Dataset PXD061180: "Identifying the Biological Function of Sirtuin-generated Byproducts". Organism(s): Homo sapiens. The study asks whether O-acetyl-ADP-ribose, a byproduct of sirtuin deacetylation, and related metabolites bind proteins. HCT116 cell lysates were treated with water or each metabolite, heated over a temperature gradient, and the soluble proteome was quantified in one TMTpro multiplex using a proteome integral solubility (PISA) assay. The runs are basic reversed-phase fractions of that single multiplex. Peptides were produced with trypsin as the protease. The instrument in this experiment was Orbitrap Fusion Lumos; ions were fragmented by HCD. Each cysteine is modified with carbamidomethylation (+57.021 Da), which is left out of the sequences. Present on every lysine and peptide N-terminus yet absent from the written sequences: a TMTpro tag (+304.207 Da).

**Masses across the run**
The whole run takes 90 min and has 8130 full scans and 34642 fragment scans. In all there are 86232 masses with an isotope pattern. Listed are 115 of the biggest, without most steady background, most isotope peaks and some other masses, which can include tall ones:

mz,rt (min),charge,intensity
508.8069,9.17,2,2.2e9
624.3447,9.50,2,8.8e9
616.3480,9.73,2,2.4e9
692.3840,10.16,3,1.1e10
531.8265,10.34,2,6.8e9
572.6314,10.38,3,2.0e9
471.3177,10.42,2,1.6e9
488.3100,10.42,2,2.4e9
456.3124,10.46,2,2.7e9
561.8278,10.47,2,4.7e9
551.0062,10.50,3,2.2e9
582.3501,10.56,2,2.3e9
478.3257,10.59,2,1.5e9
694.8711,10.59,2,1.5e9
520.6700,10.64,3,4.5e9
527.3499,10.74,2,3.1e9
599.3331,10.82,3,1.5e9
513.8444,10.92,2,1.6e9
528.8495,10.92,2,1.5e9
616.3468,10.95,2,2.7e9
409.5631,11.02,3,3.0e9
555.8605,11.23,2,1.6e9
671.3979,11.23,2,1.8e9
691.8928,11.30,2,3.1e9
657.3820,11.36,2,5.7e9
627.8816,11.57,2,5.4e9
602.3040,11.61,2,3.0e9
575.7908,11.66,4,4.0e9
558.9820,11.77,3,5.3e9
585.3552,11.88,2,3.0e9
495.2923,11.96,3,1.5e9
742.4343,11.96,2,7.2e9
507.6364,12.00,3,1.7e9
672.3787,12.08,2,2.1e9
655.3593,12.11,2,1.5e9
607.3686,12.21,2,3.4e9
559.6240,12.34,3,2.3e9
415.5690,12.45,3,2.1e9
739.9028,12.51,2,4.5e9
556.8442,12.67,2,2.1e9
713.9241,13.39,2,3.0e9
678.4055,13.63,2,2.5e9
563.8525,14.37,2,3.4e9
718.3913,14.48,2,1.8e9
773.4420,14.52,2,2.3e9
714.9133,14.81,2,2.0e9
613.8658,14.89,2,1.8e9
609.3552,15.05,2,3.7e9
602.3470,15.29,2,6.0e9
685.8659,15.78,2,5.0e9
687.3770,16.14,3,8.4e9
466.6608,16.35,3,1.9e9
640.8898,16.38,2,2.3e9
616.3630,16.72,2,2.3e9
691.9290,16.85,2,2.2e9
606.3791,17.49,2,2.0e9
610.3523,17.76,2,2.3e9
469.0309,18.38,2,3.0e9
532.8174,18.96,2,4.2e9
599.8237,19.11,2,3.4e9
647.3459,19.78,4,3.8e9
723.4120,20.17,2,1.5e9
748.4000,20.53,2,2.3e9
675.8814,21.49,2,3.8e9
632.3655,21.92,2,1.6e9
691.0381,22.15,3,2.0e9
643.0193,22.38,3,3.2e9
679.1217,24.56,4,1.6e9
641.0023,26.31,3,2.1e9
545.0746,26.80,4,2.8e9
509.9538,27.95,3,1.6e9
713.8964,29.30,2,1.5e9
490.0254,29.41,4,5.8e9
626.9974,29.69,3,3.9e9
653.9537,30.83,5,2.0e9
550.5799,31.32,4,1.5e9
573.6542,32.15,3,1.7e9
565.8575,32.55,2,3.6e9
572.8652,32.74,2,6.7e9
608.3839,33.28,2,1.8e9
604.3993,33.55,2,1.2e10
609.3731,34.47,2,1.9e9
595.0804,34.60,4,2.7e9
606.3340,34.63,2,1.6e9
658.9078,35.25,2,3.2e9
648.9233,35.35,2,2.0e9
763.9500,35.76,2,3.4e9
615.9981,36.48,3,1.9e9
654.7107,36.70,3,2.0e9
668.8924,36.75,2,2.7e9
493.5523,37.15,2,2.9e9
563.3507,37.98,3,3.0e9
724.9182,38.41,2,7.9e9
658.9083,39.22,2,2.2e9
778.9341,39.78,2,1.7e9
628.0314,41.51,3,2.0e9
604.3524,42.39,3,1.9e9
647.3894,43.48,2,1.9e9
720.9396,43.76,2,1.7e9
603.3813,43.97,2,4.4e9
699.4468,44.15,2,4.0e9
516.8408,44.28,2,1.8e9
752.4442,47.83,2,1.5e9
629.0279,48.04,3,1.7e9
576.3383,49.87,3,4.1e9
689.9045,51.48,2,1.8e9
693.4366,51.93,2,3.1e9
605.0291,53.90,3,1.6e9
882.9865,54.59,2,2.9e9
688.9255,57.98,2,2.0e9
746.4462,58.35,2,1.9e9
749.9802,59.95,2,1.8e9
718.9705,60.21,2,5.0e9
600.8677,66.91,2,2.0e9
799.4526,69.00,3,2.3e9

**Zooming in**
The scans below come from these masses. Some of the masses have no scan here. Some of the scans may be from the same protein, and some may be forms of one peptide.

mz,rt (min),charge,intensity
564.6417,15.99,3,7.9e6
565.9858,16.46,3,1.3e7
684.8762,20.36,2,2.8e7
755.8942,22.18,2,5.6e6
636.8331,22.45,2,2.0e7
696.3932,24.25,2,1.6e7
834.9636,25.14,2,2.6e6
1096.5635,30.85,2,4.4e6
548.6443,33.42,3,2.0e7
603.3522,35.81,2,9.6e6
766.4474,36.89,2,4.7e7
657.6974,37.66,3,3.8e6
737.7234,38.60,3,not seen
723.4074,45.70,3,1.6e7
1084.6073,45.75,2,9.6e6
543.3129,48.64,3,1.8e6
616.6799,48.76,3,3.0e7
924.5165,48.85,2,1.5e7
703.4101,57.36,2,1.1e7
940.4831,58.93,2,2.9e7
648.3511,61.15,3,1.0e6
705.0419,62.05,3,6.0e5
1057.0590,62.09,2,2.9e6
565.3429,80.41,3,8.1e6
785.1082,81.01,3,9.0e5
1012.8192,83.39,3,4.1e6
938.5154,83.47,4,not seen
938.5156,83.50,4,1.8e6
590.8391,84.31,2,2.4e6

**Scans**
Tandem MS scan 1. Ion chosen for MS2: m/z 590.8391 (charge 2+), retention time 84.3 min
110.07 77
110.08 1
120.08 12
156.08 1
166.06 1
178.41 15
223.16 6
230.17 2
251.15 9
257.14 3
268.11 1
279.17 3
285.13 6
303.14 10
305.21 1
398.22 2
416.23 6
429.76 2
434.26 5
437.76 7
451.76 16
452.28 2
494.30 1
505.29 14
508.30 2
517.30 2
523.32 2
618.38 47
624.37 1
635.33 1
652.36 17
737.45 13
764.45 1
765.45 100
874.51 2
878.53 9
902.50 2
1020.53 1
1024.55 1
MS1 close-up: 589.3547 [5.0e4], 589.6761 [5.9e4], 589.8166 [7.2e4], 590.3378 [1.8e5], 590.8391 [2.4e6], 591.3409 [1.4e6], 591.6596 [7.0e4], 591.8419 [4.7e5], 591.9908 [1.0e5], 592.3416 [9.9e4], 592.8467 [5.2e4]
ID: EALFHLF
How sure: 0.99
Fragment ions: Imm-H (110.07); Imm-F (120.08); int. HL-CO (223.16); int. HL (251.15); int. FH-CO (257.14); y2+ (279.17); int. FH (285.13); whole tag (305.21); y3-H2O+ (398.22); y3+ (416.23); b1+ (434.26); b5++ (451.76); b2+ (505.29); b6++ (508.30); b3+ (618.38); a4+ (737.45); b4+ (765.45); a5+ (874.51); b5+ (902.50)

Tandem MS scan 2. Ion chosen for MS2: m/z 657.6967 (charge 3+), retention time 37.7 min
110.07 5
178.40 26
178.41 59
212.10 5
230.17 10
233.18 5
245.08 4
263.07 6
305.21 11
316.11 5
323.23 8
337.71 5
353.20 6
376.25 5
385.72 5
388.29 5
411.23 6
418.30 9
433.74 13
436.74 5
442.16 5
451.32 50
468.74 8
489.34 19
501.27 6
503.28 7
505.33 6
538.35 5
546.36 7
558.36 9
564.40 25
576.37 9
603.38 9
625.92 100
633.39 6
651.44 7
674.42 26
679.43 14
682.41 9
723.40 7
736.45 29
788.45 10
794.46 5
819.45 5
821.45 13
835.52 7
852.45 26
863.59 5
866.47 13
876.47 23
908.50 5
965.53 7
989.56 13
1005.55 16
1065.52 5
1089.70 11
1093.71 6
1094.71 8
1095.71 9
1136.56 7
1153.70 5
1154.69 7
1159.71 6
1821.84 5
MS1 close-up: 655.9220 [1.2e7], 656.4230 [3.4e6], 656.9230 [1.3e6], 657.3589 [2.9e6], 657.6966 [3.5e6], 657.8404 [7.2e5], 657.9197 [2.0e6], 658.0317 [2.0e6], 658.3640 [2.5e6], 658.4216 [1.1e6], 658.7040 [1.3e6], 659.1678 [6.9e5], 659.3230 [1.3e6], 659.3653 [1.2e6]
ID: IASM(ox)EIPNDDLK as its M+1 isotope
How sure: 0.99
Fragment ions: whole tag (305.21); b1+ (418.30); int. PNDD (442.16); y1+ (451.32); b2+ (489.34); y6++ (503.28); b3-H2O+ (558.36); y2+ (564.40); b3+ (576.37); y3+ (679.43); b4+ (723.40); b5-CH4SO+ (788.45); y4+ (794.46); b5+ (852.45); y5+ (908.50); b6+ (965.53); y6+ (1005.55)

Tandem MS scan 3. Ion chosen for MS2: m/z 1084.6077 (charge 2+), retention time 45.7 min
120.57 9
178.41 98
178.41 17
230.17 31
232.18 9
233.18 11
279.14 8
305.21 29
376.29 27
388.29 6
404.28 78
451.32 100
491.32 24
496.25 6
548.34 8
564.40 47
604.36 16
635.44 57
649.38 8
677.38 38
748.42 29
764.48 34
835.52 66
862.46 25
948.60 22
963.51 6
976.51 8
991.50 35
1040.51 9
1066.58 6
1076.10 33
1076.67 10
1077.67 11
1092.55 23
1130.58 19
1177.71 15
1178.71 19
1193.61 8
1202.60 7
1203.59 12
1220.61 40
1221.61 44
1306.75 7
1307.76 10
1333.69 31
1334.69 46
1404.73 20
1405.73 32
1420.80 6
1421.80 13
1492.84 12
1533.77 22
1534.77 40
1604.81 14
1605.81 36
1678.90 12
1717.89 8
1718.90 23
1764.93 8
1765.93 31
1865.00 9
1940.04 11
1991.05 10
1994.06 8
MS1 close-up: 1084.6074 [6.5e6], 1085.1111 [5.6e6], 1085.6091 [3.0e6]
ID: VSGEANETQIAEALK
How sure: 0.99
Fragment ions: whole tag (305.21); a1+ (376.29); b1+ (404.28); y1+ (451.32); b2+ (491.32); b3+ (548.34); y2+ (564.40); y3+ (635.44); a4+ (649.38); b4+ (677.38); b5+ (748.42); y4+ (764.48); y5+ (835.52); b6+ (862.46); y6+ (948.60); a7+ (963.51); b7+ (991.50); precursor-NH3++ (1076.10); y7+ (1076.67); y7+ M+1 (1077.67); b8+ (1092.55); y8+ (1177.71); y8+ M+1 (1178.71); b9-H2O+ (1202.60); b9+ (1220.61); b9+ M+1 (1221.61); y9+ (1306.75); y9+ M+1 (1307.76); b10+ (1333.69); b10+ M+1 (1334.69); b11+ (1404.73); b11+ M+1 (1405.73); y10+ (1420.80); b12+ (1533.77); b12+ M+1 (1534.77); b13+ (1604.81); b14+ (1717.89); y14+ (1764.93)

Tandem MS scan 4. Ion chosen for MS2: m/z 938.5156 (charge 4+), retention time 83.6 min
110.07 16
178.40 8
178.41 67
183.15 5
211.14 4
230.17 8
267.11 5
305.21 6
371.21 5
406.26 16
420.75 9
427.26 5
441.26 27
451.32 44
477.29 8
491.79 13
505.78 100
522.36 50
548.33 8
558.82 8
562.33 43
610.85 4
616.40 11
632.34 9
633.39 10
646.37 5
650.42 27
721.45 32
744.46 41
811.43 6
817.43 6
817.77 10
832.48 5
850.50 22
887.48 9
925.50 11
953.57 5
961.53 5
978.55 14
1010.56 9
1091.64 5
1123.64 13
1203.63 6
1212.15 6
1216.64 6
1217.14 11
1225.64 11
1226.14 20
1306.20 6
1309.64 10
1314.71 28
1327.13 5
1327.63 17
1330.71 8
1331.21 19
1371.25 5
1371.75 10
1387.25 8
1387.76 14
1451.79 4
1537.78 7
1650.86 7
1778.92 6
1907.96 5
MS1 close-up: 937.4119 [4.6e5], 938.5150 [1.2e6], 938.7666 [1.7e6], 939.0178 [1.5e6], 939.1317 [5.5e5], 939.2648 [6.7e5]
ID: TPLQHELPAWSERPPTFGTPLLQEAQAK
How sure: 0.99
Fragment ions: Imm-H (110.07); int. PL-CO (183.15); int. PL (211.14); int. HE (267.11); whole tag (305.21); b1+ (406.26); b5++ (441.26); y1+ (451.32); b6++ (505.78); y2+ (522.36); b7++ (562.33); b8++ (610.85); b3+ (616.40); y3-NH3+ (633.39); b9++ (646.37); y3+ (650.42); y4+ (721.45); b4+ (744.46); b19+++ (817.43); b19+++ M+1 (817.77); y5-H2O+ (832.48); y5+ (850.50); b21+++ (887.48); b13++ (925.50); y6-NH3+ (961.53); y6+ (978.55); b6+ (1010.56); y7+ (1091.64); b7+ (1123.64); b19-H2O++ (1216.64); b19-NH3++ (1217.14); b19++ (1225.64); b19++ M+1 (1226.14); y21-NH3++ (1306.20); y21++ (1314.71); b21++ (1330.71); b21++ M+1 (1331.21); y22++ (1371.25); y22++ M+1 (1371.75); b22++ (1387.25); b22++ M+1 (1387.76); b27++ (1650.86)

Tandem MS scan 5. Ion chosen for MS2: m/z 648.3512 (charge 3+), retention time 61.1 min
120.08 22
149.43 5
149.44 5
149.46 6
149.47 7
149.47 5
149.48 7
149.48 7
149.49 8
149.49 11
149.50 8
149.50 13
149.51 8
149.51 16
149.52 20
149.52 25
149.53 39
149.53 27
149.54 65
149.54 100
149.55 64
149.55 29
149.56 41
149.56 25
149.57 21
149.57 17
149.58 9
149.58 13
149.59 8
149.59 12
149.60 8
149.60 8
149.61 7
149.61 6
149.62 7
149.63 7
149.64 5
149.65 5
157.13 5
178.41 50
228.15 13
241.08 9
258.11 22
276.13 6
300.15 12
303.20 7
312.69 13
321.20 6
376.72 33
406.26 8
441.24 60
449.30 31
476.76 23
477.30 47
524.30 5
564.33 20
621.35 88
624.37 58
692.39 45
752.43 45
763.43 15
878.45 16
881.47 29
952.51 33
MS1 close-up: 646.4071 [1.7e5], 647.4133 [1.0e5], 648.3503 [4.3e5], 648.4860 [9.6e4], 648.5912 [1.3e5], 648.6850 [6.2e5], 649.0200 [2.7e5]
ID: not identified

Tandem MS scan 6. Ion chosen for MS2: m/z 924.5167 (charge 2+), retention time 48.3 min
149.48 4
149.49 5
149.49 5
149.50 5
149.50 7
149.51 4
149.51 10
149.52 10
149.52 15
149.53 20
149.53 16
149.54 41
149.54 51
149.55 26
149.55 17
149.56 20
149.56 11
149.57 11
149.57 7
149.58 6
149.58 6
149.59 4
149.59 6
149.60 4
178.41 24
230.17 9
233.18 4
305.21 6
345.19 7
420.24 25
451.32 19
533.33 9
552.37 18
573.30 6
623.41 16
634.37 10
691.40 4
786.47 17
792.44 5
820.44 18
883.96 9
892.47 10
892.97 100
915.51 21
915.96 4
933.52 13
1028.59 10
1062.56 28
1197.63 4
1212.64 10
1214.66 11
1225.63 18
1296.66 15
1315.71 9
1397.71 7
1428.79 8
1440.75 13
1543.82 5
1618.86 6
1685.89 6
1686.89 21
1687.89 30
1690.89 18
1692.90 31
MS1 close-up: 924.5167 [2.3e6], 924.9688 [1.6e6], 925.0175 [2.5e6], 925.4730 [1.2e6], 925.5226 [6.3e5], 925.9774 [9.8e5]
ID: DLTGELEYATK
How sure: 0.99
Fragment ions: whole tag (305.21); b1+ (420.24); y1+ (451.32); b2+ (533.33); y2+ (552.37); y3+ (623.41); b3+ (634.37); b4+ (691.40); y4+ (786.47); a5+ (792.44); b5+ (820.44); y5+ (915.51); b6+ (933.52); y6+ (1028.59); b7+ (1062.56); y8-NH3+ (1197.63); y8+ (1214.66); b8+ (1225.63); b9+ (1296.66); y9+ (1315.71); b10+ (1397.71); y10+ (1428.79)

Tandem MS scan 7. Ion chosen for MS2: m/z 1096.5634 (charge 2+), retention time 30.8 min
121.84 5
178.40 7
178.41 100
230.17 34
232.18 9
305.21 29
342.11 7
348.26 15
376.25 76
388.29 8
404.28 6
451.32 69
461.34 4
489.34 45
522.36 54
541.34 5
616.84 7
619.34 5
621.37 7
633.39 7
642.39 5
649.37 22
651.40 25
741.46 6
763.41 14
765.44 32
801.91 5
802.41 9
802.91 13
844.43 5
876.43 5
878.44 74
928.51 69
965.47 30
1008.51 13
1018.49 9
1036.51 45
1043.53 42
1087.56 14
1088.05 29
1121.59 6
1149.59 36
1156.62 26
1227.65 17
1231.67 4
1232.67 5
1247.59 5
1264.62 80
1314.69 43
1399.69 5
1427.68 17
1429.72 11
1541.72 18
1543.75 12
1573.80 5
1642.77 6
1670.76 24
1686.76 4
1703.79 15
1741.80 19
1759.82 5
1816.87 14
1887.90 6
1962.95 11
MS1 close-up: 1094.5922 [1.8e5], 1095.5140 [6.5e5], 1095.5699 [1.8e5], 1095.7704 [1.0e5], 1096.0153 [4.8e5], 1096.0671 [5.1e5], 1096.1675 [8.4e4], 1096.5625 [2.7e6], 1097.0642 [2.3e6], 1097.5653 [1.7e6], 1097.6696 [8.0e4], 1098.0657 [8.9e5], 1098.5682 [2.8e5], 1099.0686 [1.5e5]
ID: ALCNDSALDYNEAK
How sure: 0.99
Fragment ions: whole tag (305.21); a1+ (348.26); b1+ (376.25); y1+ (451.32); a2+ (461.34); b2+ (489.34); y2+ (522.36); a3+ (621.37); y3-H2O+ (633.39); b3+ (649.37); y3+ (651.40); b4+ (763.41); y4+ (765.44); b5+ (878.44); y5+ (928.51); b6+ (965.47); a7+ (1008.51); b7-H2O+ (1018.49); b7+ (1036.51); y6+ (1043.53); precursor-H2O++ (1087.56); precursor-NH3++ (1088.05); a8+ (1121.59); b8+ (1149.59); y7+ (1156.62); y8+ (1227.65); b9-NH3+ (1247.59); b9+ (1264.62); y9+ (1314.69); a10+ (1399.69); b10+ (1427.68); y10+ (1429.72); b11+ (1541.72); y11+ (1543.75); a12+ (1642.77); b12+ (1670.76); y12-NH3+ (1686.76); y12+ (1703.79); b13+ (1741.80); y13+ (1816.87)

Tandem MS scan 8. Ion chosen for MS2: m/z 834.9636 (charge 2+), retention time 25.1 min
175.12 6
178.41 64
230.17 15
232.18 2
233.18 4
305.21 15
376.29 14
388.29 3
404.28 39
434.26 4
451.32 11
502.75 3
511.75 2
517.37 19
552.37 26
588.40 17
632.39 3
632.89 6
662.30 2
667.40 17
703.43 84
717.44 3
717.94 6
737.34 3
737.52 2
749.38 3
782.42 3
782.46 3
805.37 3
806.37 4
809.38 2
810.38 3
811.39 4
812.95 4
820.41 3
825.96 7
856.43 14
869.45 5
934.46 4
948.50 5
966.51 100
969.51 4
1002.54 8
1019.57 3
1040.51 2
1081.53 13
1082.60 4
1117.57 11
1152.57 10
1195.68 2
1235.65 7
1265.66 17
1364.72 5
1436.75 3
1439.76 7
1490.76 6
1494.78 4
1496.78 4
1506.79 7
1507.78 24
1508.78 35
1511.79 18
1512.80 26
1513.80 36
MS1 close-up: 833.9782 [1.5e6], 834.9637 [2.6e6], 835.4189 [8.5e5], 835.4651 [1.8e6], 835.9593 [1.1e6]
ID: VLADPSDDTK
How sure: 0.90
Fragment ions: whole tag (305.21); a1+ (376.29); b1+ (404.28); y1+ (451.32); b2+ (517.37); y2+ (552.37); b3+ (588.40); y3+ (667.40); b4+ (703.43); y4+ (782.42); precursor-H2O++ (825.96); y5+ (869.45); y6-H2O+ (948.50); y6+ (966.51); b7+ (1002.54); y7+ (1081.53); b8+ (1117.57); y8+ (1152.57); y9+ (1265.66)

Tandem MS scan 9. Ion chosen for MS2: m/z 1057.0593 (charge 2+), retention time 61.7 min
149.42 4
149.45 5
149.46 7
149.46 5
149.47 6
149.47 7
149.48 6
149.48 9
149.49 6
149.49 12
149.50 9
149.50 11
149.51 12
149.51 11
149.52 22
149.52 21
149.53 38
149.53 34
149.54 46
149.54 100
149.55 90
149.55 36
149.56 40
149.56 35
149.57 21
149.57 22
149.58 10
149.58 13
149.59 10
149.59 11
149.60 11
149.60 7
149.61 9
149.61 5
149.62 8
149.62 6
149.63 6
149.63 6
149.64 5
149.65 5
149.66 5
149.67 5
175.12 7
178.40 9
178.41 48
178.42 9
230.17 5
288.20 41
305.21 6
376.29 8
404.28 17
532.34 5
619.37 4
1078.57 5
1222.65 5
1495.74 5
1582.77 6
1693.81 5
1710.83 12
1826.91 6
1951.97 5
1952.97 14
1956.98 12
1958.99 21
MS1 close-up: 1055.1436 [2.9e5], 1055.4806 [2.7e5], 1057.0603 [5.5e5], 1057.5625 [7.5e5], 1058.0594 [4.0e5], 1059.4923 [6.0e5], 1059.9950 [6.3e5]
ID: VQSGSESVIQEYVDLR
How sure: 0.90
Fragment ions: y1+ (175.12); y2+ (288.20); whole tag (305.21); a1+ (376.29); b1+ (404.28); b2+ (532.34); b3+ (619.37); b8+ (1078.57)

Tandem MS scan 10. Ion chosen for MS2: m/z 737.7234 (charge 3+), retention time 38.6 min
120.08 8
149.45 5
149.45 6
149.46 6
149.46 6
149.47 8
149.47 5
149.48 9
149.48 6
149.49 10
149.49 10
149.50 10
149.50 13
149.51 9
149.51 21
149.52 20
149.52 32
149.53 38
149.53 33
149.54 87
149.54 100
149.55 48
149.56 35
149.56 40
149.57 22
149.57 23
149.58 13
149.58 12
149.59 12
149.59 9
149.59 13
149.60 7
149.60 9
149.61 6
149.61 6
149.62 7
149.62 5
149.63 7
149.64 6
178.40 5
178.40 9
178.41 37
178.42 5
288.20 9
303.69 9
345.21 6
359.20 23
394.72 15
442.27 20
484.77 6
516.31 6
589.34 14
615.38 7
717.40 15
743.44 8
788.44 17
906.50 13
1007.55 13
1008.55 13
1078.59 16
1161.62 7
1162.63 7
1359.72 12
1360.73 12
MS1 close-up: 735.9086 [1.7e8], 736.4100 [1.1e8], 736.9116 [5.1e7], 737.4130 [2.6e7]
ID: HFQAPTM(ox)ATYQVVELR
How sure: 0.98
Fragment ions: Imm-F (120.08); y2+ (288.20); b3++ (359.20); b4++ (394.72); b1+ (442.27); b6-H2O++ (484.77); y4+ (516.31); b2+ (589.34); y5+ (615.38); b3+ (717.40); y6+ (743.44); b4+ (788.44); y7+ (906.50); y8+ (1007.55); y8+ M+1 (1008.55); y9+ (1078.59); y10-CH4SO+ (1161.62); y10-CH4SO+ M+1 (1162.63); y12-CH4SO+ (1359.72); y12-CH4SO+ M+1 (1360.73)

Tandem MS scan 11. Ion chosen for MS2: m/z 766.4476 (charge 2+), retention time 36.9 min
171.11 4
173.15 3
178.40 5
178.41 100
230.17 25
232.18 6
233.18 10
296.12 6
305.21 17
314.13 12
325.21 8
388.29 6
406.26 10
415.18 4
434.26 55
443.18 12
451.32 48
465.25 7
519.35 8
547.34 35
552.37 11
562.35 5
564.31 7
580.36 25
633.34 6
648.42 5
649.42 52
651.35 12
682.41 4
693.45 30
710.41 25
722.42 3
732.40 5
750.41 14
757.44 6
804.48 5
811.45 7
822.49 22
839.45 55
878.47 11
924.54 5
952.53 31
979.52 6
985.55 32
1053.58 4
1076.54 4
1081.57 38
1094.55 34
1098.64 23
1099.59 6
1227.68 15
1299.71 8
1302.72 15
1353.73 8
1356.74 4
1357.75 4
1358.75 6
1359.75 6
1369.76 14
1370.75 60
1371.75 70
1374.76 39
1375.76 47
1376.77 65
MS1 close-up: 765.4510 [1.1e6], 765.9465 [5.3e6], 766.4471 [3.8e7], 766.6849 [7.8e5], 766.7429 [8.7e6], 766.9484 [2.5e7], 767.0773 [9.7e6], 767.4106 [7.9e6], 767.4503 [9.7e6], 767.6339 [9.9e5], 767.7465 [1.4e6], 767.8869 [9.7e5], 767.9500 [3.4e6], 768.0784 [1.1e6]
ID: EIYELEK
How sure: 0.99
Fragment ions: whole tag (305.21); a1+ (406.26); b1+ (434.26); y1+ (451.32); a2+ (519.35); b2+ (547.34); y2-H2O+ (562.35); y2+ (580.36); a3+ (682.41); y3+ (693.45); b3+ (710.41); precursor-H2O++ (757.44); y4-H2O+ (804.48); a4+ (811.45); y4+ (822.49); b4+ (839.45); a5+ (924.54); b5+ (952.53); y5+ (985.55); a6+ (1053.58); b6+ (1081.57); y6+ (1098.64)

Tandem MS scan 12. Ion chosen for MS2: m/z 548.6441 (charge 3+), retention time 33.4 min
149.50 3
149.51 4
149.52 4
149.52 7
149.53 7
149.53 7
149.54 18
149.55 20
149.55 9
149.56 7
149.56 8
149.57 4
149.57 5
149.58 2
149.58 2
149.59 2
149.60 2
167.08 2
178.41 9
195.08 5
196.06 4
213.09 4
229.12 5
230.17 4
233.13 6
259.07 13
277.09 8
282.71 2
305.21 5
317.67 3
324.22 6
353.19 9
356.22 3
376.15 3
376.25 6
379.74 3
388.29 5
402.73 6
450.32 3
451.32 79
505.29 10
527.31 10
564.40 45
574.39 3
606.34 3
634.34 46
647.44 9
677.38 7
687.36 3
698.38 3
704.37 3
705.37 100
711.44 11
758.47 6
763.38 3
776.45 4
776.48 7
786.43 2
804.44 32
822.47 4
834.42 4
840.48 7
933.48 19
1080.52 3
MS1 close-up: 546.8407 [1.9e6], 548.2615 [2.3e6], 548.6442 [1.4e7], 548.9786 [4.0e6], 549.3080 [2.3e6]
ID: AEEAVEM(ox)LK
How sure: 0.99
Fragment ions: int. VE (229.12); int. EM(ox)-H2O (259.07); int. EM(ox) (277.09); y2++ (282.71); whole tag (305.21); y3-CH4SO++ (324.22); y3++ (356.22); int. VEM(ox) (376.15); b1+ (376.25); y1+ (451.32); b2+ (505.29); precursor-CH4SO+++ (527.31); y2+ (564.40); a3+ (606.34); b3+ (634.34); y3-CH4SO+ (647.44); a4+ (677.38); b4-H2O+ (687.36); b4+ (705.37); y3+ (711.44); a5+ (776.45); y4-CH4SO+ (776.48); b5-H2O+ (786.43); b5+ (804.44); y4-H2O+ (822.47); y4+ (840.48); b6+ (933.48); b7+ (1080.52)

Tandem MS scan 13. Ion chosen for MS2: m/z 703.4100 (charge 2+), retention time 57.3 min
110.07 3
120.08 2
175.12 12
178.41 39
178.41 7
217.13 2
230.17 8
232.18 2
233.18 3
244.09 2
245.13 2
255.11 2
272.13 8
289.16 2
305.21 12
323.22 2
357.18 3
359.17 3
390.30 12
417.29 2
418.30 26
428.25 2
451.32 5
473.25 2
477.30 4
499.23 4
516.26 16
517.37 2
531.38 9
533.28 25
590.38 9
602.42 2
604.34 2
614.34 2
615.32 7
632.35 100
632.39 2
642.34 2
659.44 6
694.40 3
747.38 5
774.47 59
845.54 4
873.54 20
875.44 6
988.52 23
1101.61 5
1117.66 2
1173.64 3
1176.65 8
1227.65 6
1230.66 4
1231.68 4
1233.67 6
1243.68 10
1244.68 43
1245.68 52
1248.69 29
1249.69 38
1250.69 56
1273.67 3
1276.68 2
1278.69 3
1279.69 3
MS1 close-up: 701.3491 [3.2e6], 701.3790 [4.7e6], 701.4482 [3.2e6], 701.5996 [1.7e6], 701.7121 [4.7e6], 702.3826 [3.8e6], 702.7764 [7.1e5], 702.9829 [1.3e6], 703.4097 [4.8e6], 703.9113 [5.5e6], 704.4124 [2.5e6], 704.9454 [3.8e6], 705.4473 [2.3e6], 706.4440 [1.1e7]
ID: ILQDVPFNR
How sure: 0.99
Fragment ions: Imm-F (120.08); y1+ (175.12); int. PF-CO (217.13); int. QD (244.09); int. PF (245.13); y2-NH3+ (272.13); y2+ (289.16); whole tag (305.21); int. LQD (357.18); int. PFN (359.17); a1+ (390.30); b1+ (418.30); y4-NH3+ (516.26); b2+ (531.38); y4+ (533.28); y5-NH3+ (615.32); y5+ (632.35); b3+ (659.44); precursor-H2O++ (694.40); y6+ (747.38); b4+ (774.47); a5+ (845.54); b5+ (873.54); y7+ (875.44); y8+ (988.52); b7+ (1117.66)

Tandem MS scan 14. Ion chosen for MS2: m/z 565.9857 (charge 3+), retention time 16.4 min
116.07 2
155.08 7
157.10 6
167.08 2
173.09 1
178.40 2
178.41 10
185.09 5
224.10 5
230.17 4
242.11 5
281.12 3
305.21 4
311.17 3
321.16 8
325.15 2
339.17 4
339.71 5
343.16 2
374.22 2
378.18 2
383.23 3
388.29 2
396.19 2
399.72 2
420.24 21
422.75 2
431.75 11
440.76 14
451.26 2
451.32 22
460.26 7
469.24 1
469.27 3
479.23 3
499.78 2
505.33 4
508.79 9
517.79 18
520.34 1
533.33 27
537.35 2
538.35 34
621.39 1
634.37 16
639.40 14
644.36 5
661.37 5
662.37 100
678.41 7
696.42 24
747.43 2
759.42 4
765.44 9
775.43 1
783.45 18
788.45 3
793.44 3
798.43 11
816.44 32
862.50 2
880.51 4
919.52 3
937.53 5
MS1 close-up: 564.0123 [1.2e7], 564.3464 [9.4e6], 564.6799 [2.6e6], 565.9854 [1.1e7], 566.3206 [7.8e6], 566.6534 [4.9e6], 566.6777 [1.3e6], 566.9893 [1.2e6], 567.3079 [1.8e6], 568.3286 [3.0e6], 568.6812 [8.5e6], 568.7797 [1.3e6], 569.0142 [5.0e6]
ID: DLEPGPSGTSK
How sure: 0.99
Fragment ions: int. PG (155.08); int. PS-CO (157.10); int. PS-H2O (167.08); int. PS (185.09); int. GPS-H2O (224.10); int. GPS (242.11); whole tag (305.21); int. PGPS (339.17); y4-H2O++ (339.71); int. PSGT (343.16); y5-H2O++ (383.23); int. PGPSG (396.19); b1+ (420.24); y6-H2O++ (431.75); y6++ (440.76); y1+ (451.32); y7-H2O++ (460.26); y7++ (469.27); a2+ (505.33); y8-H2O++ (508.79); y8++ (517.79); y2-H2O+ (520.34); b2+ (533.33); y2+ (538.35); y3-H2O+ (621.39); a3+ (634.37); y3+ (639.40); b3-H2O+ (644.36); b3+ (662.37); y4-H2O+ (678.41); y4+ (696.42); b4+ (759.42); y5-H2O+ (765.44); y5+ (783.45); a5+ (788.45); b5-H2O+ (798.43); b5+ (816.44); y6-H2O+ (862.50); y6+ (880.51); y7-H2O+ (919.52); y7+ (937.53)

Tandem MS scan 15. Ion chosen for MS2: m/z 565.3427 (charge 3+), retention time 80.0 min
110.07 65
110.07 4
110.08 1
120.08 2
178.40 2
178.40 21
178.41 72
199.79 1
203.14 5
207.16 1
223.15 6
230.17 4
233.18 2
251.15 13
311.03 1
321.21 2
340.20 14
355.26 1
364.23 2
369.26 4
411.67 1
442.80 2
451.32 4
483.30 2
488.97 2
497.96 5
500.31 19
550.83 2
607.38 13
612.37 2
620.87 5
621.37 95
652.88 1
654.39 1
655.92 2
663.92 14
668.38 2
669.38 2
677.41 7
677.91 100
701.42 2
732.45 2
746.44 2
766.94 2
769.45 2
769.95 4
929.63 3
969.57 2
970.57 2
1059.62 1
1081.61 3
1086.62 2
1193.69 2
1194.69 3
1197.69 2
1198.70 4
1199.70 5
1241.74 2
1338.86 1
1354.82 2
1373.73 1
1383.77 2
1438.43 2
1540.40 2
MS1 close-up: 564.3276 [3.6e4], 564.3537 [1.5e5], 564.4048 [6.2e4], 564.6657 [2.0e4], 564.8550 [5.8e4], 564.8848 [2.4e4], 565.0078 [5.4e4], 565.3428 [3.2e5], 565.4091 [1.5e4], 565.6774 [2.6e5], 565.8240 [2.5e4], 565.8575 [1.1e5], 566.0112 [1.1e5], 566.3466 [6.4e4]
ID: KFDELLHLA
How sure: 0.98
Fragment ions: Imm-H (110.07); Imm-F (120.08); y2+ (203.14); int. LH-CO (223.15); int. LH (251.15); y3+ (340.20); int. LLH (364.23); b1++ (369.26); b2++ (442.80); b3++ (500.31); b5-H2O++ (612.37); b5++ (621.37); b6++ (677.91); b7++ (746.44); b5+ (1241.74); b6+ (1354.82)

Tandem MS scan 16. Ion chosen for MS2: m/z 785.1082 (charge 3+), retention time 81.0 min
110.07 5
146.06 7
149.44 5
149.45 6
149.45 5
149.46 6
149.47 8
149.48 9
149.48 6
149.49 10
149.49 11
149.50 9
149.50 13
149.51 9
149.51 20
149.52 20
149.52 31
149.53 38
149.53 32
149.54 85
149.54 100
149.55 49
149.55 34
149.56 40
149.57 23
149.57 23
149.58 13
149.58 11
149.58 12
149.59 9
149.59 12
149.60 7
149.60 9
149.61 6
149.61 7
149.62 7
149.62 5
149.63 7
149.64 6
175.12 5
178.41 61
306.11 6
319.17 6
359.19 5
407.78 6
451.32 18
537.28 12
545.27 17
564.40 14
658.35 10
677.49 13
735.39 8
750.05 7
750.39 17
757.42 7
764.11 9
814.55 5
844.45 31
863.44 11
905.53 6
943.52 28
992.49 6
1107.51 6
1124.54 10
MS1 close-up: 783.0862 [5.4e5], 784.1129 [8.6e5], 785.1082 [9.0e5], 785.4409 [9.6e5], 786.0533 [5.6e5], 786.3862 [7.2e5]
ID: LTESGLSM(ox)VDWHLIK
How sure: 0.65
Fragment ions: Imm-H (110.07); y4++ (407.78); y1+ (451.32); y2+ (564.40); y3+ (677.49); y4+ (814.55); b6+ (905.53)

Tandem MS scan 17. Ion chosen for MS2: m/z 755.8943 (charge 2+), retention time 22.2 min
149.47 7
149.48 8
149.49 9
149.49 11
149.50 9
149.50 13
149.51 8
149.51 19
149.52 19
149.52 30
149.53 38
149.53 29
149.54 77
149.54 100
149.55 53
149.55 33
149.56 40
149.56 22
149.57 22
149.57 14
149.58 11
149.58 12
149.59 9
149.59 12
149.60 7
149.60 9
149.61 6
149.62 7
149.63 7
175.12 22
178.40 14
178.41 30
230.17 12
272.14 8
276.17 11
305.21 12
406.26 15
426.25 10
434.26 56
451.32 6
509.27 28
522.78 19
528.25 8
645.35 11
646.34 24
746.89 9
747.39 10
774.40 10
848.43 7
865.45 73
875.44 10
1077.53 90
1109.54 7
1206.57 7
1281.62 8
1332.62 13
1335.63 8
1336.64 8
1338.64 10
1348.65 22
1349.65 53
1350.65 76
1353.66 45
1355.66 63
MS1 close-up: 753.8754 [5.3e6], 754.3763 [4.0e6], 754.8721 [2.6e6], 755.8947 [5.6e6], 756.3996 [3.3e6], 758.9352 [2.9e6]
ID: EPDQTFSLNR
How sure: 0.99
Fragment ions: y1+ (175.12); y2-NH3+ (272.14); whole tag (305.21); a1+ (406.26); b1+ (434.26); b3+ (646.34); precursor-H2O++ (746.89); precursor-NH3++ (747.39); b4+ (774.40); y7-NH3+ (848.43); y7+ (865.45); b5+ (875.44); y9+ (1077.53); b7+ (1109.54)

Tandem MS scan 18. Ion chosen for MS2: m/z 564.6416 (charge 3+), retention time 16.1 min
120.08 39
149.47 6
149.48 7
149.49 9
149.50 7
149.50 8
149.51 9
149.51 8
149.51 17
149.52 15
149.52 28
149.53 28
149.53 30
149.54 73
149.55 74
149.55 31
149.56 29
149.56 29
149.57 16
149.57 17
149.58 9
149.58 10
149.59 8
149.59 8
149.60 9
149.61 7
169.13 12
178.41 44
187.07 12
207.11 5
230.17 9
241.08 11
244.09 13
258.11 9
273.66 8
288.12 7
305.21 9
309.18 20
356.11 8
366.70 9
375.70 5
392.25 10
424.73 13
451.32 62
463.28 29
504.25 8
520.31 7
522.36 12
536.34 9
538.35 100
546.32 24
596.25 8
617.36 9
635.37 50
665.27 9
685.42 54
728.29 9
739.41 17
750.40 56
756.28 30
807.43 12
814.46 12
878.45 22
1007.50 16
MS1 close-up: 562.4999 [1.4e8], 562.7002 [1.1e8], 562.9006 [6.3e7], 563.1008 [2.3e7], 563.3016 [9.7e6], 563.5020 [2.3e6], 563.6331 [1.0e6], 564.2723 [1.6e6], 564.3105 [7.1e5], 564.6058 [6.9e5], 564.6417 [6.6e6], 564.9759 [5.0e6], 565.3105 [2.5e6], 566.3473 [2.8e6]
ID: SATADQEFSK
How sure: 0.99
Fragment ions: Imm-F (120.08); int. TAD (288.12); whole tag (305.21); b1+ (392.25); y1+ (451.32); b2+ (463.28); a3+ (536.34); y2+ (538.35); b3-H2O+ (546.32); b4-H2O+ (617.36); b4+ (635.37); y3+ (685.42); b5+ (750.40); y4+ (814.46); b6+ (878.45); b7+ (1007.50)

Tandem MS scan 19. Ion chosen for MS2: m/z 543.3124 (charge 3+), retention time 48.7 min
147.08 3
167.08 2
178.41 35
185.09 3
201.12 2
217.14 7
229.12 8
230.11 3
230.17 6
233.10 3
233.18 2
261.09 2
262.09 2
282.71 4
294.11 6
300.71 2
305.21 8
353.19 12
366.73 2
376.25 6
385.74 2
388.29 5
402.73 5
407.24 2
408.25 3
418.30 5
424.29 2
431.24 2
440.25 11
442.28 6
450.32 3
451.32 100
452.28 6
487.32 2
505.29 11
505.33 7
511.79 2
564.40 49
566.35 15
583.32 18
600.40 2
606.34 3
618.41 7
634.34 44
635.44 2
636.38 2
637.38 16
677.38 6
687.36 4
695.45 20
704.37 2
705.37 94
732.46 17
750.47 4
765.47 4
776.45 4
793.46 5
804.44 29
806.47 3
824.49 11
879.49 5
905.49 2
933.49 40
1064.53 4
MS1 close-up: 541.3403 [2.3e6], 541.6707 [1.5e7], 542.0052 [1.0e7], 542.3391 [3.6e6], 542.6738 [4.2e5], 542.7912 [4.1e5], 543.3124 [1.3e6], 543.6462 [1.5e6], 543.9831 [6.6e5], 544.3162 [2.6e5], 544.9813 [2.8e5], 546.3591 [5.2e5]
Against scan 12, this peptide measures about 16.00 Da lighter. Recurring here: scan 12's b2+, b3+, b4+, b5+, b6+, y1+, y2+ and y2++. Moved by the same mass: scan 12's b7+ to 1064.53, y3+ to 695.45, y4+ to 824.49.
ID: AEEAVEMLK
How sure: 0.99
Fragment ions: int. VE-CO (201.12); int. VE (229.12); int. EM-CO (233.10); int. EM (261.09); y2++ (282.71); whole tag (305.21); b1+ (376.25); y1+ (451.32); b2+ (505.29); y2+ (564.40); a3+ (606.34); b3+ (634.34); a4+ (677.38); b4-H2O+ (687.36); y3+ (695.45); b4+ (705.37); a5+ (776.45); b5+ (804.44); y4-H2O+ (806.47); y4+ (824.49); a6+ (905.49); b6+ (933.49); b7+ (1064.53)

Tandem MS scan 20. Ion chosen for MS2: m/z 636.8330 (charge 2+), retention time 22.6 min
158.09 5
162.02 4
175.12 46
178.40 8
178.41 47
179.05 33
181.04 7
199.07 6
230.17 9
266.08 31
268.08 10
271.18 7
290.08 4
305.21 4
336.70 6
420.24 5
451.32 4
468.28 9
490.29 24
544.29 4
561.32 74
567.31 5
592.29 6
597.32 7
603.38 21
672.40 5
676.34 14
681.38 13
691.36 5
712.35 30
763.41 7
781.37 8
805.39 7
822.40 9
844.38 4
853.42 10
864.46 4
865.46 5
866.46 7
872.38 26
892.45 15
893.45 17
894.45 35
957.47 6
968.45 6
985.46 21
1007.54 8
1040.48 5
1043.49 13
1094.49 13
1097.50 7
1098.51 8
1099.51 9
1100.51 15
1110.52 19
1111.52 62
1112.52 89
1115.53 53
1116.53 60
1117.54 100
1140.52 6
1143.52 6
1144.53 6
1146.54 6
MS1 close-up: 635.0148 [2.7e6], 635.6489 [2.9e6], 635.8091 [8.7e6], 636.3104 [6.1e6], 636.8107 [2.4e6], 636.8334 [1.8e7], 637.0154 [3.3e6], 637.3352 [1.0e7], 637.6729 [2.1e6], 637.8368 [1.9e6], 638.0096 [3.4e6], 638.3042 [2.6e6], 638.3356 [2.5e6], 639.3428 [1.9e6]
ID: YEDCLIR
How sure: 0.99
Fragment ions: y1-NH3+ (158.09); y1+ (175.12); y2-NH3+ (271.18); whole tag (305.21); b1+ (468.28); y4-NH3+ (544.29); y4+ (561.32); b2+ (597.32); y5+ (676.34); b3+ (712.35); y6+ (805.39); a4+ (844.38); b4+ (872.38); a5+ (957.47); b5+ (985.46)

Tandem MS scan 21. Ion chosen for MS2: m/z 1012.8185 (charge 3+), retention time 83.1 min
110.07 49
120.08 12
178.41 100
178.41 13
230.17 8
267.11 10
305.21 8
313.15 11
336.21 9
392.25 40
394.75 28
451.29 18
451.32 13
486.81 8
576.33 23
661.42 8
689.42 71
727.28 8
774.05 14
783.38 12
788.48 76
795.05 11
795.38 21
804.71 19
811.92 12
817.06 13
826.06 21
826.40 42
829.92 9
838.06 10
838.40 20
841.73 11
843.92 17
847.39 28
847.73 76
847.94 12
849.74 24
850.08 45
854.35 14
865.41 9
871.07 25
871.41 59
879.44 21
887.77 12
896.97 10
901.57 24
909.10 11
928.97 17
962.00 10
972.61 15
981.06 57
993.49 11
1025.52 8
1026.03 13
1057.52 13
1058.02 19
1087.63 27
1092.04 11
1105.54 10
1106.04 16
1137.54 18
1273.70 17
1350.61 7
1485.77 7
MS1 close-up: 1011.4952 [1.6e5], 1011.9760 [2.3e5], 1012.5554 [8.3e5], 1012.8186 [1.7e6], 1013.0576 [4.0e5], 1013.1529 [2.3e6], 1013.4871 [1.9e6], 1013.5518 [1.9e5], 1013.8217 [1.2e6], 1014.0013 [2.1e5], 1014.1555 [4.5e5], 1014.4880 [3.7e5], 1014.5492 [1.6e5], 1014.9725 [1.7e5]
ID: SPSIVLADADM(ox)EHAVEQCHEALFF
How sure: 0.98
Fragment ions: Imm-H (110.07); Imm-F (120.08); whole tag (305.21); y2+ (313.15); b1+ (392.25); b3+ (576.33); a4+ (661.42); b4+ (689.42); b5+ (788.48); b13++ (843.92); b14++ (879.44); b6+ (901.57); b15++ (928.97); b7+ (972.61); b16++ (993.49); b17++ (1057.52); b17++ M+1 (1058.02); b8+ (1087.63); b18++ (1137.54); b10+ (1273.70); y11+ (1350.61); b12-CH4SO+ (1485.77)

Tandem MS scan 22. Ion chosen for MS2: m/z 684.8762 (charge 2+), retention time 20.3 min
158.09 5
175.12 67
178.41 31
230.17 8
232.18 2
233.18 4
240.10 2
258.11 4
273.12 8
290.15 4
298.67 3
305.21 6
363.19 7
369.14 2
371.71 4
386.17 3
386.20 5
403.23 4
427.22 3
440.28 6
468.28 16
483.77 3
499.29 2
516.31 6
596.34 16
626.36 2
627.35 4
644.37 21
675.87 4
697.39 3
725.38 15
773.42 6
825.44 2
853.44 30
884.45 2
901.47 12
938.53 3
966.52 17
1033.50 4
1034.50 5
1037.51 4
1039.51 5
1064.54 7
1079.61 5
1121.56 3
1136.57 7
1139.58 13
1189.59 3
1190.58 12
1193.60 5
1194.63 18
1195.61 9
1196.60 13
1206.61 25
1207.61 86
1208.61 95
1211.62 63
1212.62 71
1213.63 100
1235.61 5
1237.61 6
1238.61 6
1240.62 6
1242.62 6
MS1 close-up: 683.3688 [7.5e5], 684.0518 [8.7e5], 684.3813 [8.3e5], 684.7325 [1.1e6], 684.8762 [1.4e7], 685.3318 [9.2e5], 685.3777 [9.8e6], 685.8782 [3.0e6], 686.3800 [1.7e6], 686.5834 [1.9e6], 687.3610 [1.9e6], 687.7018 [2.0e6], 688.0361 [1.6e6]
ID: YQEQLLDR
How sure: 0.99
Fragment ions: y1-NH3+ (158.09); y1+ (175.12); y2-NH3+ (273.12); y2+ (290.15); whole tag (305.21); int. QEQ (386.17); y3-NH3+ (386.20); y3+ (403.23); a1+ (440.28); b1+ (468.28); y4-NH3+ (499.29); y4+ (516.31); b2+ (596.34); y5-H2O+ (626.36); y5-NH3+ (627.35); y5+ (644.37); precursor-H2O++ (675.87); a3+ (697.39); b3+ (725.38); y6+ (773.42); a4+ (825.44); b4+ (853.44); y7-NH3+ (884.45); y7+ (901.47); a5+ (938.53); b5+ (966.52); b6+ (1079.61); b7+ (1194.63)

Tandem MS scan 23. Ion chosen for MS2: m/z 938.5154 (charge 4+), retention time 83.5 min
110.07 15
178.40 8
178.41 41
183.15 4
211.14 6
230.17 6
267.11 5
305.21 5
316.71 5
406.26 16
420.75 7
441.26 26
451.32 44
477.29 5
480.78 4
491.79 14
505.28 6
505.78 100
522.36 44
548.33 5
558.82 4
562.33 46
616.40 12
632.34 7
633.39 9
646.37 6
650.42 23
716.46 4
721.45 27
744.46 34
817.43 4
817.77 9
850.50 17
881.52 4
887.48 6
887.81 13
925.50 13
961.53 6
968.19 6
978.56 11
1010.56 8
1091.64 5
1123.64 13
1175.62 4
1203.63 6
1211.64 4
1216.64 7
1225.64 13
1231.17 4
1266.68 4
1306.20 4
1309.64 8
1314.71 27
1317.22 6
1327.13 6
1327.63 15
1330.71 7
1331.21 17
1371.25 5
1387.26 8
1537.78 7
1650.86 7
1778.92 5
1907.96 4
Same precursor as scan 4 and at about the same time. Recurring here: scan 4's y2+, y3+, y4+, y5+, y6+, y7+, y21++ and y22++.
ID: TPLQHELPAWSERPPTFGTPLLQEAQAK
How sure: 0.99
Fragment ions: Imm-H (110.07); int. PL-CO (183.15); int. PL (211.14); int. HE (267.11); whole tag (305.21); b1+ (406.26); b5++ (441.26); y1+ (451.32); y6-H2O++ (480.78); b6++ (505.78); y2+ (522.36); b7++ (562.33); b3+ (616.40); y3-NH3+ (633.39); b9++ (646.37); y3+ (650.42); a4+ (716.46); y4+ (721.45); b4+ (744.46); b19+++ (817.43); b19+++ M+1 (817.77); y5+ (850.50); b5+ (881.52); b21+++ (887.48); b21+++ M+1 (887.81); b13++ (925.50); y6-NH3+ (961.53); y6+ (978.56); b6+ (1010.56); y7+ (1091.64); b7+ (1123.64); b19-H2O++ (1216.64); b19++ (1225.64); y21-NH3++ (1306.20); y21++ (1314.71); b21++ (1330.71); b21++ M+1 (1331.21); y22++ (1371.25); b22++ (1387.26); b27++ (1650.86)

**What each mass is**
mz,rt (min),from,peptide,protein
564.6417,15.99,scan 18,SATADQEFSK,PANK4
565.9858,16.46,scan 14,DLEPGPSGTSK,SYMPK
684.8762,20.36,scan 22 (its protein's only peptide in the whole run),YQEQLLDR,CHMP6 (rests on one peptide)
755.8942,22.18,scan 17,EPDQTFSLNR,PITHD1
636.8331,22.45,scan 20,YEDCLIR,SYMPK
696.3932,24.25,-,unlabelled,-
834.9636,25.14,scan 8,VLADPSDDTK,PLEC (or a close relative)
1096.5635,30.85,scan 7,ALCNDSALDYNEAK,ATP2A2 (or a close relative)
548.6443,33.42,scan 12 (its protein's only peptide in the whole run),AEEAVEM(ox)LK,ADAT2 (rests on one peptide)
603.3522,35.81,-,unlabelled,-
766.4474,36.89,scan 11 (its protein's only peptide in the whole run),EIYELEK,MALSU1 (rests on one peptide)
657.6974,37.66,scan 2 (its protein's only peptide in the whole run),IASM(ox)EIPNDDLK as its M+1 isotope,LIFR (rests on one peptide)
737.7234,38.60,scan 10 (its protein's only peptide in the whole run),HFQAPTM(ox)ATYQVVELR,SUN2 (rests on one peptide)
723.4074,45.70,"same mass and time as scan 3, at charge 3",VSGEANETQIAEALK,ZYG11B
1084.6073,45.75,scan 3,VSGEANETQIAEALK,ZYG11B
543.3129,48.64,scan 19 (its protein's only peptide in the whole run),AEEAVEMLK,ADAT2 (rests on one peptide)
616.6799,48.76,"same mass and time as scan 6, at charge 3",DLTGELEYATK,PITHD1
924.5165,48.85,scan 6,DLTGELEYATK,PITHD1
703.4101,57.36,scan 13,ILQDVPFNR,ZYG11B
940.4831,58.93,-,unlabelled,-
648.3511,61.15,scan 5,unlabelled,-
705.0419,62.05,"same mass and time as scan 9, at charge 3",VQSGSESVIQEYVDLR,PLEC
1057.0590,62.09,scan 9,VQSGSESVIQEYVDLR,PLEC
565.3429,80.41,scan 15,KFDELLHLA,PANK4
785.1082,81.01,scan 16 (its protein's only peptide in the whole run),LTESGLSM(ox)VDWHLIK (uncertain),"COX15, if the peptide is right (rests on one peptide)"
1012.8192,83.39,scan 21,SPSIVLADADM(ox)EHAVEQCHEALFF,ALDH1B1
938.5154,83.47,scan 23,TPLQHELPAWSERPPTFGTPLLQEAQAK,NT5DC3
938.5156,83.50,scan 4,TPLQHELPAWSERPPTFGTPLLQEAQAK,NT5DC3
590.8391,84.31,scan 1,EALFHLF,ZYG11B

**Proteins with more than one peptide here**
- Scans 1, 3 and 13: 3 peptides of Protein zyg-11 homolog B (ZYG11B, Q9C0D3). These scans cover residues 318-332, 343-349 and 437-445 of its 744 residues.
- Scans 6 and 17: 2 peptides of PITH domain-containing protein 1 (PITHD1, Q9GZP4). These scans cover residues 122-142 of its 211 residues.
- Scans 8 and 9: 2 peptides of Plectin (PLEC, Q15149). These scans cover residues 1442-1457 and 2979-2988 of its 4684 residues. 1 of the peptides could also come from a close relative.
- Scans 14 and 20: 2 peptides of Symplekin (SYMPK, Q92797). These scans cover residues 374-384 and 642-648 of its 1274 residues.
- Scans 15 and 18: 2 peptides of 4'-phosphopantetheine phosphatase (PANK4, Q9NVE7). These scans cover residues 234-242 and 279-288 of its 773 residues.